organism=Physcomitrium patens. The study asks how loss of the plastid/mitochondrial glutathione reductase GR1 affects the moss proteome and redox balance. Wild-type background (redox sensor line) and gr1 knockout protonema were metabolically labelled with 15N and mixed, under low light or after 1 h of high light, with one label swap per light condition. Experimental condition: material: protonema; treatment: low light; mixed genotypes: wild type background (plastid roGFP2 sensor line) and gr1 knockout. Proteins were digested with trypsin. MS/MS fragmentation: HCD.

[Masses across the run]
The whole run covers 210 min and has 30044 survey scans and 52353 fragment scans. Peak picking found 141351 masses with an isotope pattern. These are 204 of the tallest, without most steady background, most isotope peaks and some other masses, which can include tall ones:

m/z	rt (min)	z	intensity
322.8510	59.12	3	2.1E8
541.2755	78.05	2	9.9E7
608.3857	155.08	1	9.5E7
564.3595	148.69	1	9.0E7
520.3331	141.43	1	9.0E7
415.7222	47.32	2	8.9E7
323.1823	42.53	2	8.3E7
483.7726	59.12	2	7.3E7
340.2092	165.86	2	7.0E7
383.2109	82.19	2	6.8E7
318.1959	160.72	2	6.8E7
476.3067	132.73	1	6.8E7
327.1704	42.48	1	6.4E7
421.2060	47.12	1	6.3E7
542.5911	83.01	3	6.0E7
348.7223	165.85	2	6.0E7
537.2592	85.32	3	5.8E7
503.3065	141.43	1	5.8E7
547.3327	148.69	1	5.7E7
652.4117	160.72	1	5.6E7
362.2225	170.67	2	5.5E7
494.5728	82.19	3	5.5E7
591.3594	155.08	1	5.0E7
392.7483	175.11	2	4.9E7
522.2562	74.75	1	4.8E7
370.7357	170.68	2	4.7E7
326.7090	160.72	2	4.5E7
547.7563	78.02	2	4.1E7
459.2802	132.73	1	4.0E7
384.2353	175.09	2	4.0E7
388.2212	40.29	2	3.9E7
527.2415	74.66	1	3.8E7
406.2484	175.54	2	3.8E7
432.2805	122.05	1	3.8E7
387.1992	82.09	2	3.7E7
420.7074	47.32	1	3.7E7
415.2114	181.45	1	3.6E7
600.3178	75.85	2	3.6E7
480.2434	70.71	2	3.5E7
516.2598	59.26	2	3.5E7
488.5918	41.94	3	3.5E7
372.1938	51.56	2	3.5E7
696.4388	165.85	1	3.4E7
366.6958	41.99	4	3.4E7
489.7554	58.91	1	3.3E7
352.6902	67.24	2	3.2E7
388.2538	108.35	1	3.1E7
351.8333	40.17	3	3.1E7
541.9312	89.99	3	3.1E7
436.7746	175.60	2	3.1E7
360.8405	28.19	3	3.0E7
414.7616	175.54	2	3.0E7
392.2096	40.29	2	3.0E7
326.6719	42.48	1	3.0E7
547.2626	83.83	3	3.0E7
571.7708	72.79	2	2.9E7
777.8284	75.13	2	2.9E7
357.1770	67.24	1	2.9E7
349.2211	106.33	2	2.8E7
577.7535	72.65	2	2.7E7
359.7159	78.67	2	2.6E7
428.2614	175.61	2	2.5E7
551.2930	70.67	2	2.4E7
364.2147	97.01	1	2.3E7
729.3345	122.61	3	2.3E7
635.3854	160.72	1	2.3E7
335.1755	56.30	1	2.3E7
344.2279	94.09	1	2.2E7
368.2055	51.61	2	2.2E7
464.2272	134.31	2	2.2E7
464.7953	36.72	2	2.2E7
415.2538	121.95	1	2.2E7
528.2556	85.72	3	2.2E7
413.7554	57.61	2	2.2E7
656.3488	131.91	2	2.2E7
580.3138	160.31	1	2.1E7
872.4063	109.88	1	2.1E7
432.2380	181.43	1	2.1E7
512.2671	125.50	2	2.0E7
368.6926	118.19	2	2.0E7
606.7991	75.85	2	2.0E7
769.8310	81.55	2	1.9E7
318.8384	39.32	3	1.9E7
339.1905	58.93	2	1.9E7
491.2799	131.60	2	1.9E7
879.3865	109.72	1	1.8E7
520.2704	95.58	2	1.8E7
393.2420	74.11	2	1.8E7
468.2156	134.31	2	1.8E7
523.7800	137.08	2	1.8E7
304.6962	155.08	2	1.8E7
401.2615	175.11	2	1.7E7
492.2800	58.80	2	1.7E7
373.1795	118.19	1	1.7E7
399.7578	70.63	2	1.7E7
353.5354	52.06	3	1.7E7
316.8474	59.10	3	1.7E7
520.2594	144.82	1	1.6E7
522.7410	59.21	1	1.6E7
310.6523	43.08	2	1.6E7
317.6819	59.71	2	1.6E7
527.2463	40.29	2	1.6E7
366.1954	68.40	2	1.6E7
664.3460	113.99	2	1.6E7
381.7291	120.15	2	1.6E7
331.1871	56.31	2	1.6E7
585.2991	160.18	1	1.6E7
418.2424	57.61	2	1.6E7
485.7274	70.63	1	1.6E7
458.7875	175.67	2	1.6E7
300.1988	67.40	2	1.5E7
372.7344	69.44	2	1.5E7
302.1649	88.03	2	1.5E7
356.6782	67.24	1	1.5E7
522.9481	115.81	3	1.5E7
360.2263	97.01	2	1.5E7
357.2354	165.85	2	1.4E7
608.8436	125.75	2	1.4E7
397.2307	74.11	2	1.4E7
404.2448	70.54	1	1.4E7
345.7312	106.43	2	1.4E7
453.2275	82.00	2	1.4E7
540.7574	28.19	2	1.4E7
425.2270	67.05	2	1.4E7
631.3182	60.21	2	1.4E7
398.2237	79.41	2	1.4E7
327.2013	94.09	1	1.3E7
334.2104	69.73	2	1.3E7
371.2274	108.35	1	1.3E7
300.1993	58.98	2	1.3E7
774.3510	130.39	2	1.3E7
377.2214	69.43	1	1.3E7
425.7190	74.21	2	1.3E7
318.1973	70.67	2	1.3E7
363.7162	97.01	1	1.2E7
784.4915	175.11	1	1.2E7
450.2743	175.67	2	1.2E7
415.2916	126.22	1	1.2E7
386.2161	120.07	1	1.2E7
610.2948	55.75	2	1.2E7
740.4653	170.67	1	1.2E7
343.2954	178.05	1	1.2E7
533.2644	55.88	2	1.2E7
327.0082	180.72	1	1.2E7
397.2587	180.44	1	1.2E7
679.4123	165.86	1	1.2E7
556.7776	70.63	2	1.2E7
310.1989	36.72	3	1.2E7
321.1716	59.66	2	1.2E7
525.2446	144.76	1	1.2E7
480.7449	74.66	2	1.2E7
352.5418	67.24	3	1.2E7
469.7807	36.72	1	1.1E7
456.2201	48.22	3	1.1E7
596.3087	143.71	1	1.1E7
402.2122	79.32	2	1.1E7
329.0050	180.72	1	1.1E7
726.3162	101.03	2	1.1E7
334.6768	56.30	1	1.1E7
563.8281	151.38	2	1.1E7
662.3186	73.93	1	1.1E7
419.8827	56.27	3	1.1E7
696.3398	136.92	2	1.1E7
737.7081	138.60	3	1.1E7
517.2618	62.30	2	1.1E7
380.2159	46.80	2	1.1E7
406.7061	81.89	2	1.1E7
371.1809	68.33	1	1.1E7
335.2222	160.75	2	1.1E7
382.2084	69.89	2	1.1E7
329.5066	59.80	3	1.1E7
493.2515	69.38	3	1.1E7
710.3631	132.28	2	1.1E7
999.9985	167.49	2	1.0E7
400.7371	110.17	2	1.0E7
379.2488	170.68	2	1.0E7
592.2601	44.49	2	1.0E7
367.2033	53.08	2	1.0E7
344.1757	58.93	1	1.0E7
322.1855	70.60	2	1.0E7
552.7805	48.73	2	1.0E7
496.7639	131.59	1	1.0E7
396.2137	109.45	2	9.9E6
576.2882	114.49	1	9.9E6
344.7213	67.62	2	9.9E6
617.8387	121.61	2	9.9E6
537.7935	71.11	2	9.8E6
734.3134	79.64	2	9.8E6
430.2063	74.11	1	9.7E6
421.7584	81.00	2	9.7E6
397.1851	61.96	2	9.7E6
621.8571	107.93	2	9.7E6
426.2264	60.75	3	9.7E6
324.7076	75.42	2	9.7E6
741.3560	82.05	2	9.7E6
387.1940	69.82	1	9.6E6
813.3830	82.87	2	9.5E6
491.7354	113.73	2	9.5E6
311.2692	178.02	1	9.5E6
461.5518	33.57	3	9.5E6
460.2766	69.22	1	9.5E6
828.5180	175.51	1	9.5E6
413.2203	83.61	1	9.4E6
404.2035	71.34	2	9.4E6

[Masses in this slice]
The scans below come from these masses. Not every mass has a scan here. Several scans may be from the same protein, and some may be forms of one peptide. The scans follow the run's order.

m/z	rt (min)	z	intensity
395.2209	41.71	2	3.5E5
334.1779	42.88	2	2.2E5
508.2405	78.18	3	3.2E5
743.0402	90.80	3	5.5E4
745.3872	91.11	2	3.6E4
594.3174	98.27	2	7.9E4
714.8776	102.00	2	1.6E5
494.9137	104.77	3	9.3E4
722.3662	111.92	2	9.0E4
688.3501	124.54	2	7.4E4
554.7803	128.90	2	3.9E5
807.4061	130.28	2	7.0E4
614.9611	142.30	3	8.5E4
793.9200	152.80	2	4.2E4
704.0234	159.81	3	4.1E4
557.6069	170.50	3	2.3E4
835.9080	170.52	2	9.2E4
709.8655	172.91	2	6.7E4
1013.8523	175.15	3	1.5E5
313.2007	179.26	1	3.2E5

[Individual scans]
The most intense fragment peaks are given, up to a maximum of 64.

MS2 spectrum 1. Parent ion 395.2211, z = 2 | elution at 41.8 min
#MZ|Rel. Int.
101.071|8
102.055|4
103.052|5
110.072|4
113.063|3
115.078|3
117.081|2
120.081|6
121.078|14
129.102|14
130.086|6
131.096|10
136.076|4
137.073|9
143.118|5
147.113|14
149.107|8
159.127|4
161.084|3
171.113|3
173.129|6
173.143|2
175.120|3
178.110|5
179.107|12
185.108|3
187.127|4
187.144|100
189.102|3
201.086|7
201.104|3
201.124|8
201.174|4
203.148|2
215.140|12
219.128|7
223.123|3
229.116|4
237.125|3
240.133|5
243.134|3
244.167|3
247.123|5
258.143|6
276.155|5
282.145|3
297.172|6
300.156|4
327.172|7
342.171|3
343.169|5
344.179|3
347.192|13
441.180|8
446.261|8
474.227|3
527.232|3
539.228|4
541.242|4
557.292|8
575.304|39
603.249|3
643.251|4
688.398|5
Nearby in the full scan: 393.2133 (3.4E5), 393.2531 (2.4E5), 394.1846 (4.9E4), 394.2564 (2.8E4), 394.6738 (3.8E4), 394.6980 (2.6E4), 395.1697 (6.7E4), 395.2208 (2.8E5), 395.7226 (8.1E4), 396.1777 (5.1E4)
Rank 1: TLEVAEK
Assignment confidence: 0.99
Protein: Fructose-bisphosphate aldolase (LOC112283970, A0A2K1LA76)
Peak identities:
187.14	a2
575.30	y5
147.11	y1
129.10	y1-H2O
347.19	y3
215.14	b2
557.29	y5-H2O
446.26	y4
201.12	int EV-CO
201.09	int AE
130.09	y1-NH3
258.14	y2-H2O
143.12	int VA-CO
276.16	y2
300.16	int EVA
102.06	immonium E
229.12	int EV
282.15	int EVA-H2O
243.13	int LE
171.11	int VA
344.18	b3

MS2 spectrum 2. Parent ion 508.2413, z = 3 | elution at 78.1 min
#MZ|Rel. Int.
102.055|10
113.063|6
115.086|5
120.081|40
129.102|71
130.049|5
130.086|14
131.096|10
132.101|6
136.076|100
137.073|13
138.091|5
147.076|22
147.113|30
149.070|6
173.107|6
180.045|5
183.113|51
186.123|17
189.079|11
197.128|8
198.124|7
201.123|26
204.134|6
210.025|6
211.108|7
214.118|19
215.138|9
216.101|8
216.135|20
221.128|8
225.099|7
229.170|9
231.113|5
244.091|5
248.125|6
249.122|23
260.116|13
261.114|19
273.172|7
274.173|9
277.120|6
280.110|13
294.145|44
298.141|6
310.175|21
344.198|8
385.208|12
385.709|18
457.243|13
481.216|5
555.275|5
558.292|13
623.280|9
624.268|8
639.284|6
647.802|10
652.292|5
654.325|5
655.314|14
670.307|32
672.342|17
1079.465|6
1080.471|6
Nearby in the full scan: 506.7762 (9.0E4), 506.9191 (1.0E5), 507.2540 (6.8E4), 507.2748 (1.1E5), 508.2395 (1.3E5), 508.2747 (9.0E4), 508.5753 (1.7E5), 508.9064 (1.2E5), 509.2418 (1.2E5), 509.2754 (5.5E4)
Rank 1: EVSKEDYNTFYK
Assignment confidence: 0.99
Protein: Histidine kinase/HSP90-like ATPase domain-containing protein (LOC112281433, A0A2K1KLP0)
Peak identities:
136.08	immonium Y
129.10	y1-H2O
120.08	immonium F
670.31	b6-H2O
147.11	y1
201.12	a2
249.12	int TF
147.08	y2-NH3^2
310.18	y2
216.14	int SK
672.34	y5
130.09	y1-NH3
655.31	y5-NH3
457.24	y3
558.29	y4
102.06	a1
647.80	y10^2
221.13	int TF-CO
198.12	int SK-H2O
211.11	b2-H2O
1080.47	y8+i
639.28	y10-NH3^2
298.14	b3-H2O
1079.47	y8
555.28	b5-H2O
231.11	int TF-H2O
654.33	y5-H2O

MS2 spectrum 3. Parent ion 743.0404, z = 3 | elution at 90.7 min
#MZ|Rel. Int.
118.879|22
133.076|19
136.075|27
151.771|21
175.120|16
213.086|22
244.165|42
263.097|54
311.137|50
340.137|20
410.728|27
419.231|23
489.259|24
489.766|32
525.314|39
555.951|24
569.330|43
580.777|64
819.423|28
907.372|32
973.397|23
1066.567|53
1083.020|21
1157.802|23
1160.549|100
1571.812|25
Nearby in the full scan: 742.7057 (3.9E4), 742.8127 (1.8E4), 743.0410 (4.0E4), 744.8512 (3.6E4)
Rank 1: RPISAPSQASAPDESSEEIVR at M+1
Assignment confidence: 0.90
Protein: Vacuolar membrane protease (LOC112292449, A0A2K1JD72)
Peak identities:
1160.55	y10
580.78	y10^2
1066.57	b11
525.31	b5
489.77	b10-H2O^2+i
819.42	y7
489.26	b10-H2O^2
419.23	b8^2
175.12	y1

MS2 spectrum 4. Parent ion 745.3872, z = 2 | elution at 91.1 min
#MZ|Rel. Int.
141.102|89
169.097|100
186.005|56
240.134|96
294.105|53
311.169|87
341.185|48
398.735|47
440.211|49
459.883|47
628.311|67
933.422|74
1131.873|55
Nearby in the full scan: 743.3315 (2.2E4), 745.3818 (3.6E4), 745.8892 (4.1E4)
Rank 1: APAAEVQEHPATAVV
Assignment confidence: 0.90
Protein: Bola-like protein (LOC112281802, A0A2K1KNL4)
Peak identities:
169.10	b2
240.13	b3
141.10	a2
311.17	b4
628.31	b13-H2O^2
440.21	b5

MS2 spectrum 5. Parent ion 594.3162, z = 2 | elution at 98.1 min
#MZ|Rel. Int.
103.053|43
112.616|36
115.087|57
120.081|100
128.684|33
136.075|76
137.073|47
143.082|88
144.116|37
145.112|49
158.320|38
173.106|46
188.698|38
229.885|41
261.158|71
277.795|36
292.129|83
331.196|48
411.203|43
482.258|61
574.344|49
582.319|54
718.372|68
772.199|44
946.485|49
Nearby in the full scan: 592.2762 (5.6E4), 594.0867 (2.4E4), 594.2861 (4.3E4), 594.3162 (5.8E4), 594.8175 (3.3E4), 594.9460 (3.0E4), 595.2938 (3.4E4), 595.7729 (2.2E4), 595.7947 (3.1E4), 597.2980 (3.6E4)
Rank 1: AAVDLEASGIGGK
Assignment confidence: 0.90
Protein: Vacuolar membrane protease (LOC112292449, A0A2K1JD72)
Peak identities:
143.08	b2
261.16	y3
718.37	y8
115.09	a2
946.49	y10

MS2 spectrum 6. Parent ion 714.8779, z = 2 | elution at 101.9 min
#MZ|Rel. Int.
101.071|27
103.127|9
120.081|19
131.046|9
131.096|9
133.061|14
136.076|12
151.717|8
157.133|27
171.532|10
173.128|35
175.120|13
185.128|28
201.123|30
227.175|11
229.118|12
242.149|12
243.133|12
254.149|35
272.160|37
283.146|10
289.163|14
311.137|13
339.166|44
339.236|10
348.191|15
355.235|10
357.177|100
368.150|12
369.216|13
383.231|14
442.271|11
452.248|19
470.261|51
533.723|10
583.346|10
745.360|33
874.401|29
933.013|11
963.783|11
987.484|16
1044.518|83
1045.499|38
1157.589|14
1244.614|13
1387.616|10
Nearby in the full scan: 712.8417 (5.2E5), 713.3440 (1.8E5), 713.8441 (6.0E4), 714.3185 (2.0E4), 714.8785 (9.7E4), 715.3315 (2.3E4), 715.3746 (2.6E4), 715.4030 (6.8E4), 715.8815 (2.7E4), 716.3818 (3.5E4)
Rank 1: LASIGLENNEVNR
Assignment confidence: 0.99
Protein: Fructose-bisphosphate aldolase (LOC112283970, A0A2K1LA76)
Peak identities:
357.18	int LEN
1044.52	y9
339.17	int LEN-H2O
272.16	b3
254.15	b3-H2O
745.36	y6
874.40	y7
185.13	b2
157.13	a2
987.48	y8
1157.59	y10
289.16	y2
175.12	y1
1244.61	y11
442.27	b5

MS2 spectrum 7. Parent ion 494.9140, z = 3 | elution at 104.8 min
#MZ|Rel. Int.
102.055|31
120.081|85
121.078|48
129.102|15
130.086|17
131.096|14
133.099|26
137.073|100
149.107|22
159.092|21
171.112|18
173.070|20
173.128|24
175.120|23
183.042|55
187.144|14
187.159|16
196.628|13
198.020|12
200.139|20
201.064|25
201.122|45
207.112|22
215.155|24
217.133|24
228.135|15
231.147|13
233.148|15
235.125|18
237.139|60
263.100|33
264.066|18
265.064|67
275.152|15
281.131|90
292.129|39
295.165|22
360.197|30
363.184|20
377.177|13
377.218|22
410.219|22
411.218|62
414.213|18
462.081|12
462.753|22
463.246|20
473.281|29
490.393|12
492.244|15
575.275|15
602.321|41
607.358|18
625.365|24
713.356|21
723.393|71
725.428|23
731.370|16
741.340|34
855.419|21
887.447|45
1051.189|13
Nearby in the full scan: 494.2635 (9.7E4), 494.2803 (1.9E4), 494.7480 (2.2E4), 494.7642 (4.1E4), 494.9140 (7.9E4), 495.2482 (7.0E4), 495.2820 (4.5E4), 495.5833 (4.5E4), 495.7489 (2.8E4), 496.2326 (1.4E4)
Rank 1: KTFDM(+15.99)IEEIANR
Assignment confidence: 0.99
Protein: Histidine kinase/HSP90-like ATPase domain-containing protein (LOC112281433, A0A2K1KLP0)
Peak identities:
120.08	immonium F
602.32	y5
102.06	immonium E
360.20	y3
473.28	y4
175.12	y1
377.22	b3
713.36	y6-H2O
414.21	y7-NH3^2
731.37	y6
492.24	b4

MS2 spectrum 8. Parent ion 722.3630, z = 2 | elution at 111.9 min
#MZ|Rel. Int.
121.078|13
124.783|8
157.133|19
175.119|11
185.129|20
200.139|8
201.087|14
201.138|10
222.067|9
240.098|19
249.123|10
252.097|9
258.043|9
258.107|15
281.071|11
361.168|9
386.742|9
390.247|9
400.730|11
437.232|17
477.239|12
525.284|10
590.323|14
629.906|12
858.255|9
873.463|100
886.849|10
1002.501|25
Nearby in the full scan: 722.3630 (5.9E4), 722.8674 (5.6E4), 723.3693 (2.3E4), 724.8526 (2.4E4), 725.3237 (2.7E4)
Rank 1: LAEQEPWLNSTR
Assignment confidence: 0.99
Protein: ATP citrate synthase (LOC112275098, A9RFY5)
Peak identities:
873.46	y7
1002.50	y8
185.13	b2
157.13	a2
240.10	int EQ-H2O
437.23	y7^2
258.11	int EQ
590.32	y5
201.09	int AE
477.24	y4
175.12	y1

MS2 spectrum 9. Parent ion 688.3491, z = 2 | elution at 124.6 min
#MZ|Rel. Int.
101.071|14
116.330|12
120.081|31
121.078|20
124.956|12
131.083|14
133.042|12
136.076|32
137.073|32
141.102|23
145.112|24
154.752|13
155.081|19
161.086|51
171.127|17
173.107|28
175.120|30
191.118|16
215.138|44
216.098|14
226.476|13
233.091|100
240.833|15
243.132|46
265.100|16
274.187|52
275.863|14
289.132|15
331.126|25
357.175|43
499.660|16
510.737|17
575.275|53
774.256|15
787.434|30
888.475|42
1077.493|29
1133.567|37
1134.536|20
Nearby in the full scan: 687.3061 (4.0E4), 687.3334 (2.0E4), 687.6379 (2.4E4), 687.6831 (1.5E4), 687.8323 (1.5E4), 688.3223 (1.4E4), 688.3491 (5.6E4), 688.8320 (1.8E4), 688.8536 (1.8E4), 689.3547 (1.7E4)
Rank 1: IENMTVLGEDVR
Assignment confidence: 0.99
Protein: mannose-1-phosphate guanylyltransferase (LOC112285939, A9SSX9)
Peak identities:
575.28	y5
274.19	y2
243.13	b2
215.14	a2
357.18	b3
888.48	y8
1133.57	y10
787.43	y7
175.12	y1

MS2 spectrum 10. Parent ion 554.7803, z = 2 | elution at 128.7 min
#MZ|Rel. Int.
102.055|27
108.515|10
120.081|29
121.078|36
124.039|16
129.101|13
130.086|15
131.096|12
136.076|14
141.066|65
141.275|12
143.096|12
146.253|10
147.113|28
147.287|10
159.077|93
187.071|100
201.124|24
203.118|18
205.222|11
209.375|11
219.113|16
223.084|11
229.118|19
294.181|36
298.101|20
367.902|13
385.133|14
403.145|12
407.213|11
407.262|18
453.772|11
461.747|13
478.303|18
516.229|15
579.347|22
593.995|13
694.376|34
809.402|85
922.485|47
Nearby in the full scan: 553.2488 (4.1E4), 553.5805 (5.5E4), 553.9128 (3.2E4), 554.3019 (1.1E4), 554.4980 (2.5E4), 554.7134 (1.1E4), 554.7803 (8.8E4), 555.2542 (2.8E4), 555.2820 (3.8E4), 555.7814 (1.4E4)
Rank 1: GELDDTALFK
Assignment confidence: 0.99
Protein: ATP citrate synthase (LOC112275098, A9RFY5)
Peak identities:
187.07	b2
159.08	a2
809.40	y7
922.49	y8
294.18	y2
694.38	y6
120.08	immonium F
147.11	y1
102.06	immonium E
201.12	int LD-CO
579.35	y5
229.12	int LD
478.30	y4
407.26	y3
130.09	y1-NH3
129.10	y1-H2O
461.75	y8^2
403.15	int DDTA

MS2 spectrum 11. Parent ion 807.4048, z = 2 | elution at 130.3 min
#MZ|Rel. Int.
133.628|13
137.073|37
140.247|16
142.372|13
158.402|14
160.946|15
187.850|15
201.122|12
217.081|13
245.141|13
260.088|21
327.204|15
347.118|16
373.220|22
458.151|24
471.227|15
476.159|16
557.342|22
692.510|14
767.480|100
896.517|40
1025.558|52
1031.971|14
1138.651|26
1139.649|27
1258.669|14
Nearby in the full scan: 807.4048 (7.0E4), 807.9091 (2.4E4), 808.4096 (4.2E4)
Rank 1: SGDSELEEPIAIRPT
Assignment confidence: 0.99
Protein: proline--tRNA ligase (LOC112279202, A0A2K1L033)
Peak identities:
767.48	y7
1025.56	y9
896.52	y8
1139.65	y10+i
1138.65	y10
458.15	b5-H2O
557.34	y5
373.22	y3
260.09	b3
347.12	b4
476.16	b5
217.08	int SE

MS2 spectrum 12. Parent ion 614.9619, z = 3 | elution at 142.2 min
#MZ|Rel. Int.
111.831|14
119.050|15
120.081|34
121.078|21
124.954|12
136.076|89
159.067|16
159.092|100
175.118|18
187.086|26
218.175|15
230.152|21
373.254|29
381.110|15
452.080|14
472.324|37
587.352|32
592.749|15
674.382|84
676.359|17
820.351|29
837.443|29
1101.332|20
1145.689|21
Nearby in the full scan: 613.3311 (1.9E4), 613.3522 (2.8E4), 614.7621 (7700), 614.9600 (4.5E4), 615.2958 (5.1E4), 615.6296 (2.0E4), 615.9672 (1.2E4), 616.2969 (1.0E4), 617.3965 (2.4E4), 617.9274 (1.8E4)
Rank 1: KDENFGEWYSDVVVR
Assignment confidence: 0.99
Protein: proline--tRNA ligase (LOC112279202, A0A2K1L033)
Peak identities:
159.09	immonium W
136.08	immonium Y
674.38	y6
472.32	y4
120.08	immonium F
587.35	y5
373.25	y3
820.35	b7
837.44	y7
187.09	b3^2
175.12	y1

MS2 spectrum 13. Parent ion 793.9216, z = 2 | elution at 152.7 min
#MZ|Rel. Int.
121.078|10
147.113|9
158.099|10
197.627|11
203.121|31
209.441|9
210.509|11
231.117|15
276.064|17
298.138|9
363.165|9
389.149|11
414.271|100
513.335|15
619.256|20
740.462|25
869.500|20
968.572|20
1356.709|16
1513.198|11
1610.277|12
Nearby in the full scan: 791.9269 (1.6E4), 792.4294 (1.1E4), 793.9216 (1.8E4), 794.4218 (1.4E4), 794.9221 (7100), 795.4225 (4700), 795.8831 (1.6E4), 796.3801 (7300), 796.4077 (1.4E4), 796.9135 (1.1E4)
Rank 1: MVDC(+57.02)LVEGGIVPGIK
Assignment confidence: 0.99
Protein: Fructose-bisphosphate aldolase (LOC112283970, A0A2K1LA76)
Peak identities:
414.27	y4
203.12	a2
740.46	y8
619.26	b5
968.57	y10
869.50	y9
276.06	int DC(+57.02)
1356.71	y13
231.12	b2
513.34	y5
389.15	int DC(+57.02)L
147.11	y1

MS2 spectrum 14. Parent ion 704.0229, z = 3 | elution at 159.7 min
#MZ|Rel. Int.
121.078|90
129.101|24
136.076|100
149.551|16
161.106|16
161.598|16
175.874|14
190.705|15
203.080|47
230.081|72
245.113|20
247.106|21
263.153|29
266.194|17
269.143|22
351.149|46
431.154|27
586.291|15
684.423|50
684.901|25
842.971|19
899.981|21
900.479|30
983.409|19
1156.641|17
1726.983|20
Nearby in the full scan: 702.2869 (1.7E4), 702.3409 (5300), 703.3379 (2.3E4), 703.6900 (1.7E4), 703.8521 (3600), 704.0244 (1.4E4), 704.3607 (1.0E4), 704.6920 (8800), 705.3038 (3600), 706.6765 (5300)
Rank 1: YM(+15.99)DWELVNETKPIWLR at M+1
Assignment confidence: 0.90
Protein: Histidine kinase/HSP90-like ATPase domain-containing protein (LOC112281433, A0A2K1KLP0)
Peak identities:
136.08	immonium Y
684.42	y5
900.48	y14^2+i
431.15	int DWE
684.90	y11^2
247.11	b2-CH4SO
899.98	y14^2
1156.64	y9

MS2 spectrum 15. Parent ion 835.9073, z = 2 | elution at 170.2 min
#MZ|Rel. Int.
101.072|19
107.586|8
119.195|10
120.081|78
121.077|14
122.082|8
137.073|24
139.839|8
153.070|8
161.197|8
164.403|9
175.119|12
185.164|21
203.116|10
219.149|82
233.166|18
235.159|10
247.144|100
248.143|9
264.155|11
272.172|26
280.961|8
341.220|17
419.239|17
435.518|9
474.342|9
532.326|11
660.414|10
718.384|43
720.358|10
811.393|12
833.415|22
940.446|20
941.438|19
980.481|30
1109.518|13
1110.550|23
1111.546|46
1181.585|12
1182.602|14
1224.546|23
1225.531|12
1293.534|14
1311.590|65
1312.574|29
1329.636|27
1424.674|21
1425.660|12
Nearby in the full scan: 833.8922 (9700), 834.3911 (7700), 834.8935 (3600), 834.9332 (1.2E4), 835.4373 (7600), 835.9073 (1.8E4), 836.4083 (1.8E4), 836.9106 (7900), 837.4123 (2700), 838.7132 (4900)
Rank 1: VFISDEFDGELFPR
Assignment confidence: 0.99
Protein: Histidine kinase/HSP90-like ATPase domain-containing protein (LOC112281433, A0A2K1KLP0)
Peak identities:
247.14	b2
219.15	a2
120.08	immonium F
1311.59	y11
718.38	y6
980.48	y8
272.17	y2
1224.55	y10
833.42	y7
1424.67	y12
419.24	y3
1109.52	y9
175.12	y1
532.33	y4
Looks chimeric with: VLQFAGIEDVFTSSR (2+, m/z 834.93): b3 341.22, y7 811.39, y10 1110.55, y11 1181.59

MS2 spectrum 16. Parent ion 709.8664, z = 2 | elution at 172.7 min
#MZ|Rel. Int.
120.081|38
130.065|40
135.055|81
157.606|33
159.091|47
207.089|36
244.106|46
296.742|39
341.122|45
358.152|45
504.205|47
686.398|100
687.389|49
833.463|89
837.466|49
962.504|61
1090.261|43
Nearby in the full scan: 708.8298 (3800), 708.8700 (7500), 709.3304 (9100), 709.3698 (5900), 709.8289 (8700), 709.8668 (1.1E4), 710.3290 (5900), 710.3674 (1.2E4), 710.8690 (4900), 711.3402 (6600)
Rank 1: WGNVEFPLPFGR
Assignment confidence: 0.90
Protein: ATP citrate synthase (LOC112275098, A9RFY5)
Peak identities:
686.40	y6
833.46	y7
962.50	y8
159.09	immonium W
244.11	b2
358.15	b3
341.12	b3-NH3
120.08	immonium F

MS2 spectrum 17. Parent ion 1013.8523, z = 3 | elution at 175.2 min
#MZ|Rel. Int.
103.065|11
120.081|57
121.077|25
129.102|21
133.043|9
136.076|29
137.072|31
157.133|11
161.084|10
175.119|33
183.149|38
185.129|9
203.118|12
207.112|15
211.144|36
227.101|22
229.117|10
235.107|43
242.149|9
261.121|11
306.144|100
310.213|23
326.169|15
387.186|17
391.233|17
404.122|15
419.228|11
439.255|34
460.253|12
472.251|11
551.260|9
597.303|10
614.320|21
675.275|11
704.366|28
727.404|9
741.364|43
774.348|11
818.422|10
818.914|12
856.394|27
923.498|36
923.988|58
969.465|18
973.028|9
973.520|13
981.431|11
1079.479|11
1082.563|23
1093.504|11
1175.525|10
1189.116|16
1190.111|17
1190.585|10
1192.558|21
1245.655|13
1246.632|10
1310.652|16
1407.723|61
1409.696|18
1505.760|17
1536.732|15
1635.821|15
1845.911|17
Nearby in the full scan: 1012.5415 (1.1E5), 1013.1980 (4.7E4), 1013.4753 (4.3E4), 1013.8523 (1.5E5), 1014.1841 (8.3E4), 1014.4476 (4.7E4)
Rank 1: YAAIC(+57.02)QDTGLVPIVEPEVLLDGSHGIDR at M+2
Assignment confidence: 0.99
Protein: Fructose-bisphosphate aldolase (LOC112283970, A0A2K1LA76)
Peak identities:
306.14	b3
1407.72	y13
741.36	y7
235.11	b2
183.15	int PI-CO
211.14	int PI
923.50	y17^2
439.26	int PIVE
175.12	y1
136.08	immonium Y
704.37	y13^2
856.39	y8
310.21	int LVP
1082.56	y10
227.10	int EP
1192.56	b11
969.47	y9
387.19	int DTGL
391.23	a4
1310.65	y12
1635.82	y15
207.11	a2
404.12	int C(+57.02)QD
326.17	int VEP
460.25	y4
157.13	int AI-CO
419.23	b4
1093.50	b10
229.12	int VE
1175.53	b11-NH3
818.42	y15^2
597.30	y5
133.04	immonium C(cam)
185.13	int AI
973.03	y18^2

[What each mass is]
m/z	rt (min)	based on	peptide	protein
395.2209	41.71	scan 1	TLEVAEK	Fructose-bisphosphate aldolase (A0A2K1LA76)
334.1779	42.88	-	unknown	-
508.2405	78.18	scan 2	EVSKEDYNTFYK	Histidine kinase/HSP90-like ATPase domain-containing protein (A0A2K1KLP0)
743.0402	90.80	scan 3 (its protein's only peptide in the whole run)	RPISAPSQASAPDESSEEIVR at M+1	Vacuolar membrane protease (A0A2K1JD72) (rests on one peptide)
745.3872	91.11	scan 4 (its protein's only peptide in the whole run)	APAAEVQEHPATAVV	Bola-like protein (A0A2K1KNL4) (rests on one peptide)
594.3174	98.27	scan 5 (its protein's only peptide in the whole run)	AAVDLEASGIGGK	Vacuolar membrane protease (A0A2K1JD72) (rests on one peptide)
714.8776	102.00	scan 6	LASIGLENNEVNR	Fructose-bisphosphate aldolase (A0A2K1LA76)
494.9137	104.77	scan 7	KTFDM(+15.99)IEEIANR	Histidine kinase/HSP90-like ATPase domain-containing protein (A0A2K1KLP0)
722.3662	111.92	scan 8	LAEQEPWLNSTR	ATP citrate synthase (A9RFY5)
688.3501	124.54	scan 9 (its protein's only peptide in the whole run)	IENMTVLGEDVR	mannose-1-phosphate guanylyltransferase (A9SSX9) (rests on one peptide)
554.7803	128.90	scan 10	GELDDTALFK	ATP citrate synthase (A9RFY5)
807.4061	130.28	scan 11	SGDSELEEPIAIRPT	proline--tRNA ligase (A0A2K1L033)
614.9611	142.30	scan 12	KDENFGEWYSDVVVR	proline--tRNA ligase (A0A2K1L033)
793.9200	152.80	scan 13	MVDC(+57.02)LVEGGIVPGIK	Fructose-bisphosphate aldolase (A0A2K1LA76)
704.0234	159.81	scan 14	YM(+15.99)DWELVNETKPIWLR at M+1	Histidine kinase/HSP90-like ATPase domain-containing protein (A0A2K1KLP0)
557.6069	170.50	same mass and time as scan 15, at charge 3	VFISDEFDGELFPR	Histidine kinase/HSP90-like ATPase domain-containing protein (A0A2K1KLP0)
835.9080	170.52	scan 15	VFISDEFDGELFPR	Histidine kinase/HSP90-like ATPase domain-containing protein (A0A2K1KLP0)
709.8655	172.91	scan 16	WGNVEFPLPFGR	ATP citrate synthase (A9RFY5)
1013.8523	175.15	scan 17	YAAIC(+57.02)QDTGLVPIVEPEVLLDGSHGIDR at M+2	Fructose-bisphosphate aldolase (A0A2K1LA76)
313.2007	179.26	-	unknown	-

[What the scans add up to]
- Scans 1, 6, 13 and 17: 4 peptides of Fructose-bisphosphate aldolase (LOC112283970, A0A2K1LA76). These scans cover residues 76-88, 125-139 and 204-238 of its 391 residues.
- Scans 2, 7, 14 and 15: 4 peptides of Histidine kinase/HSP90-like ATPase domain-containing protein (LOC112281433, A0A2K1KLP0). These scans cover residues 344-359, 363-374, 429-442 and 481-492 of its 804 residues.
- Scans 3 and 5: 2 peptides of Vacuolar membrane protease (LOC112292449, A0A2K1JD72). These scans cover residues 11-31 and 258-270 of its 938 residues.
- Scans 8, 10 and 16: 3 peptides of ATP citrate synthase (LOC112275098, A9RFY5). These scans cover residues 43-54, 217-226 and 231-242 of its 424 residues.
- Scans 11 and 12: 2 peptides of proline--tRNA ligase (LOC112279202, A0A2K1L033). These scans cover residues 81-95 and 168-182 of its 567 residues.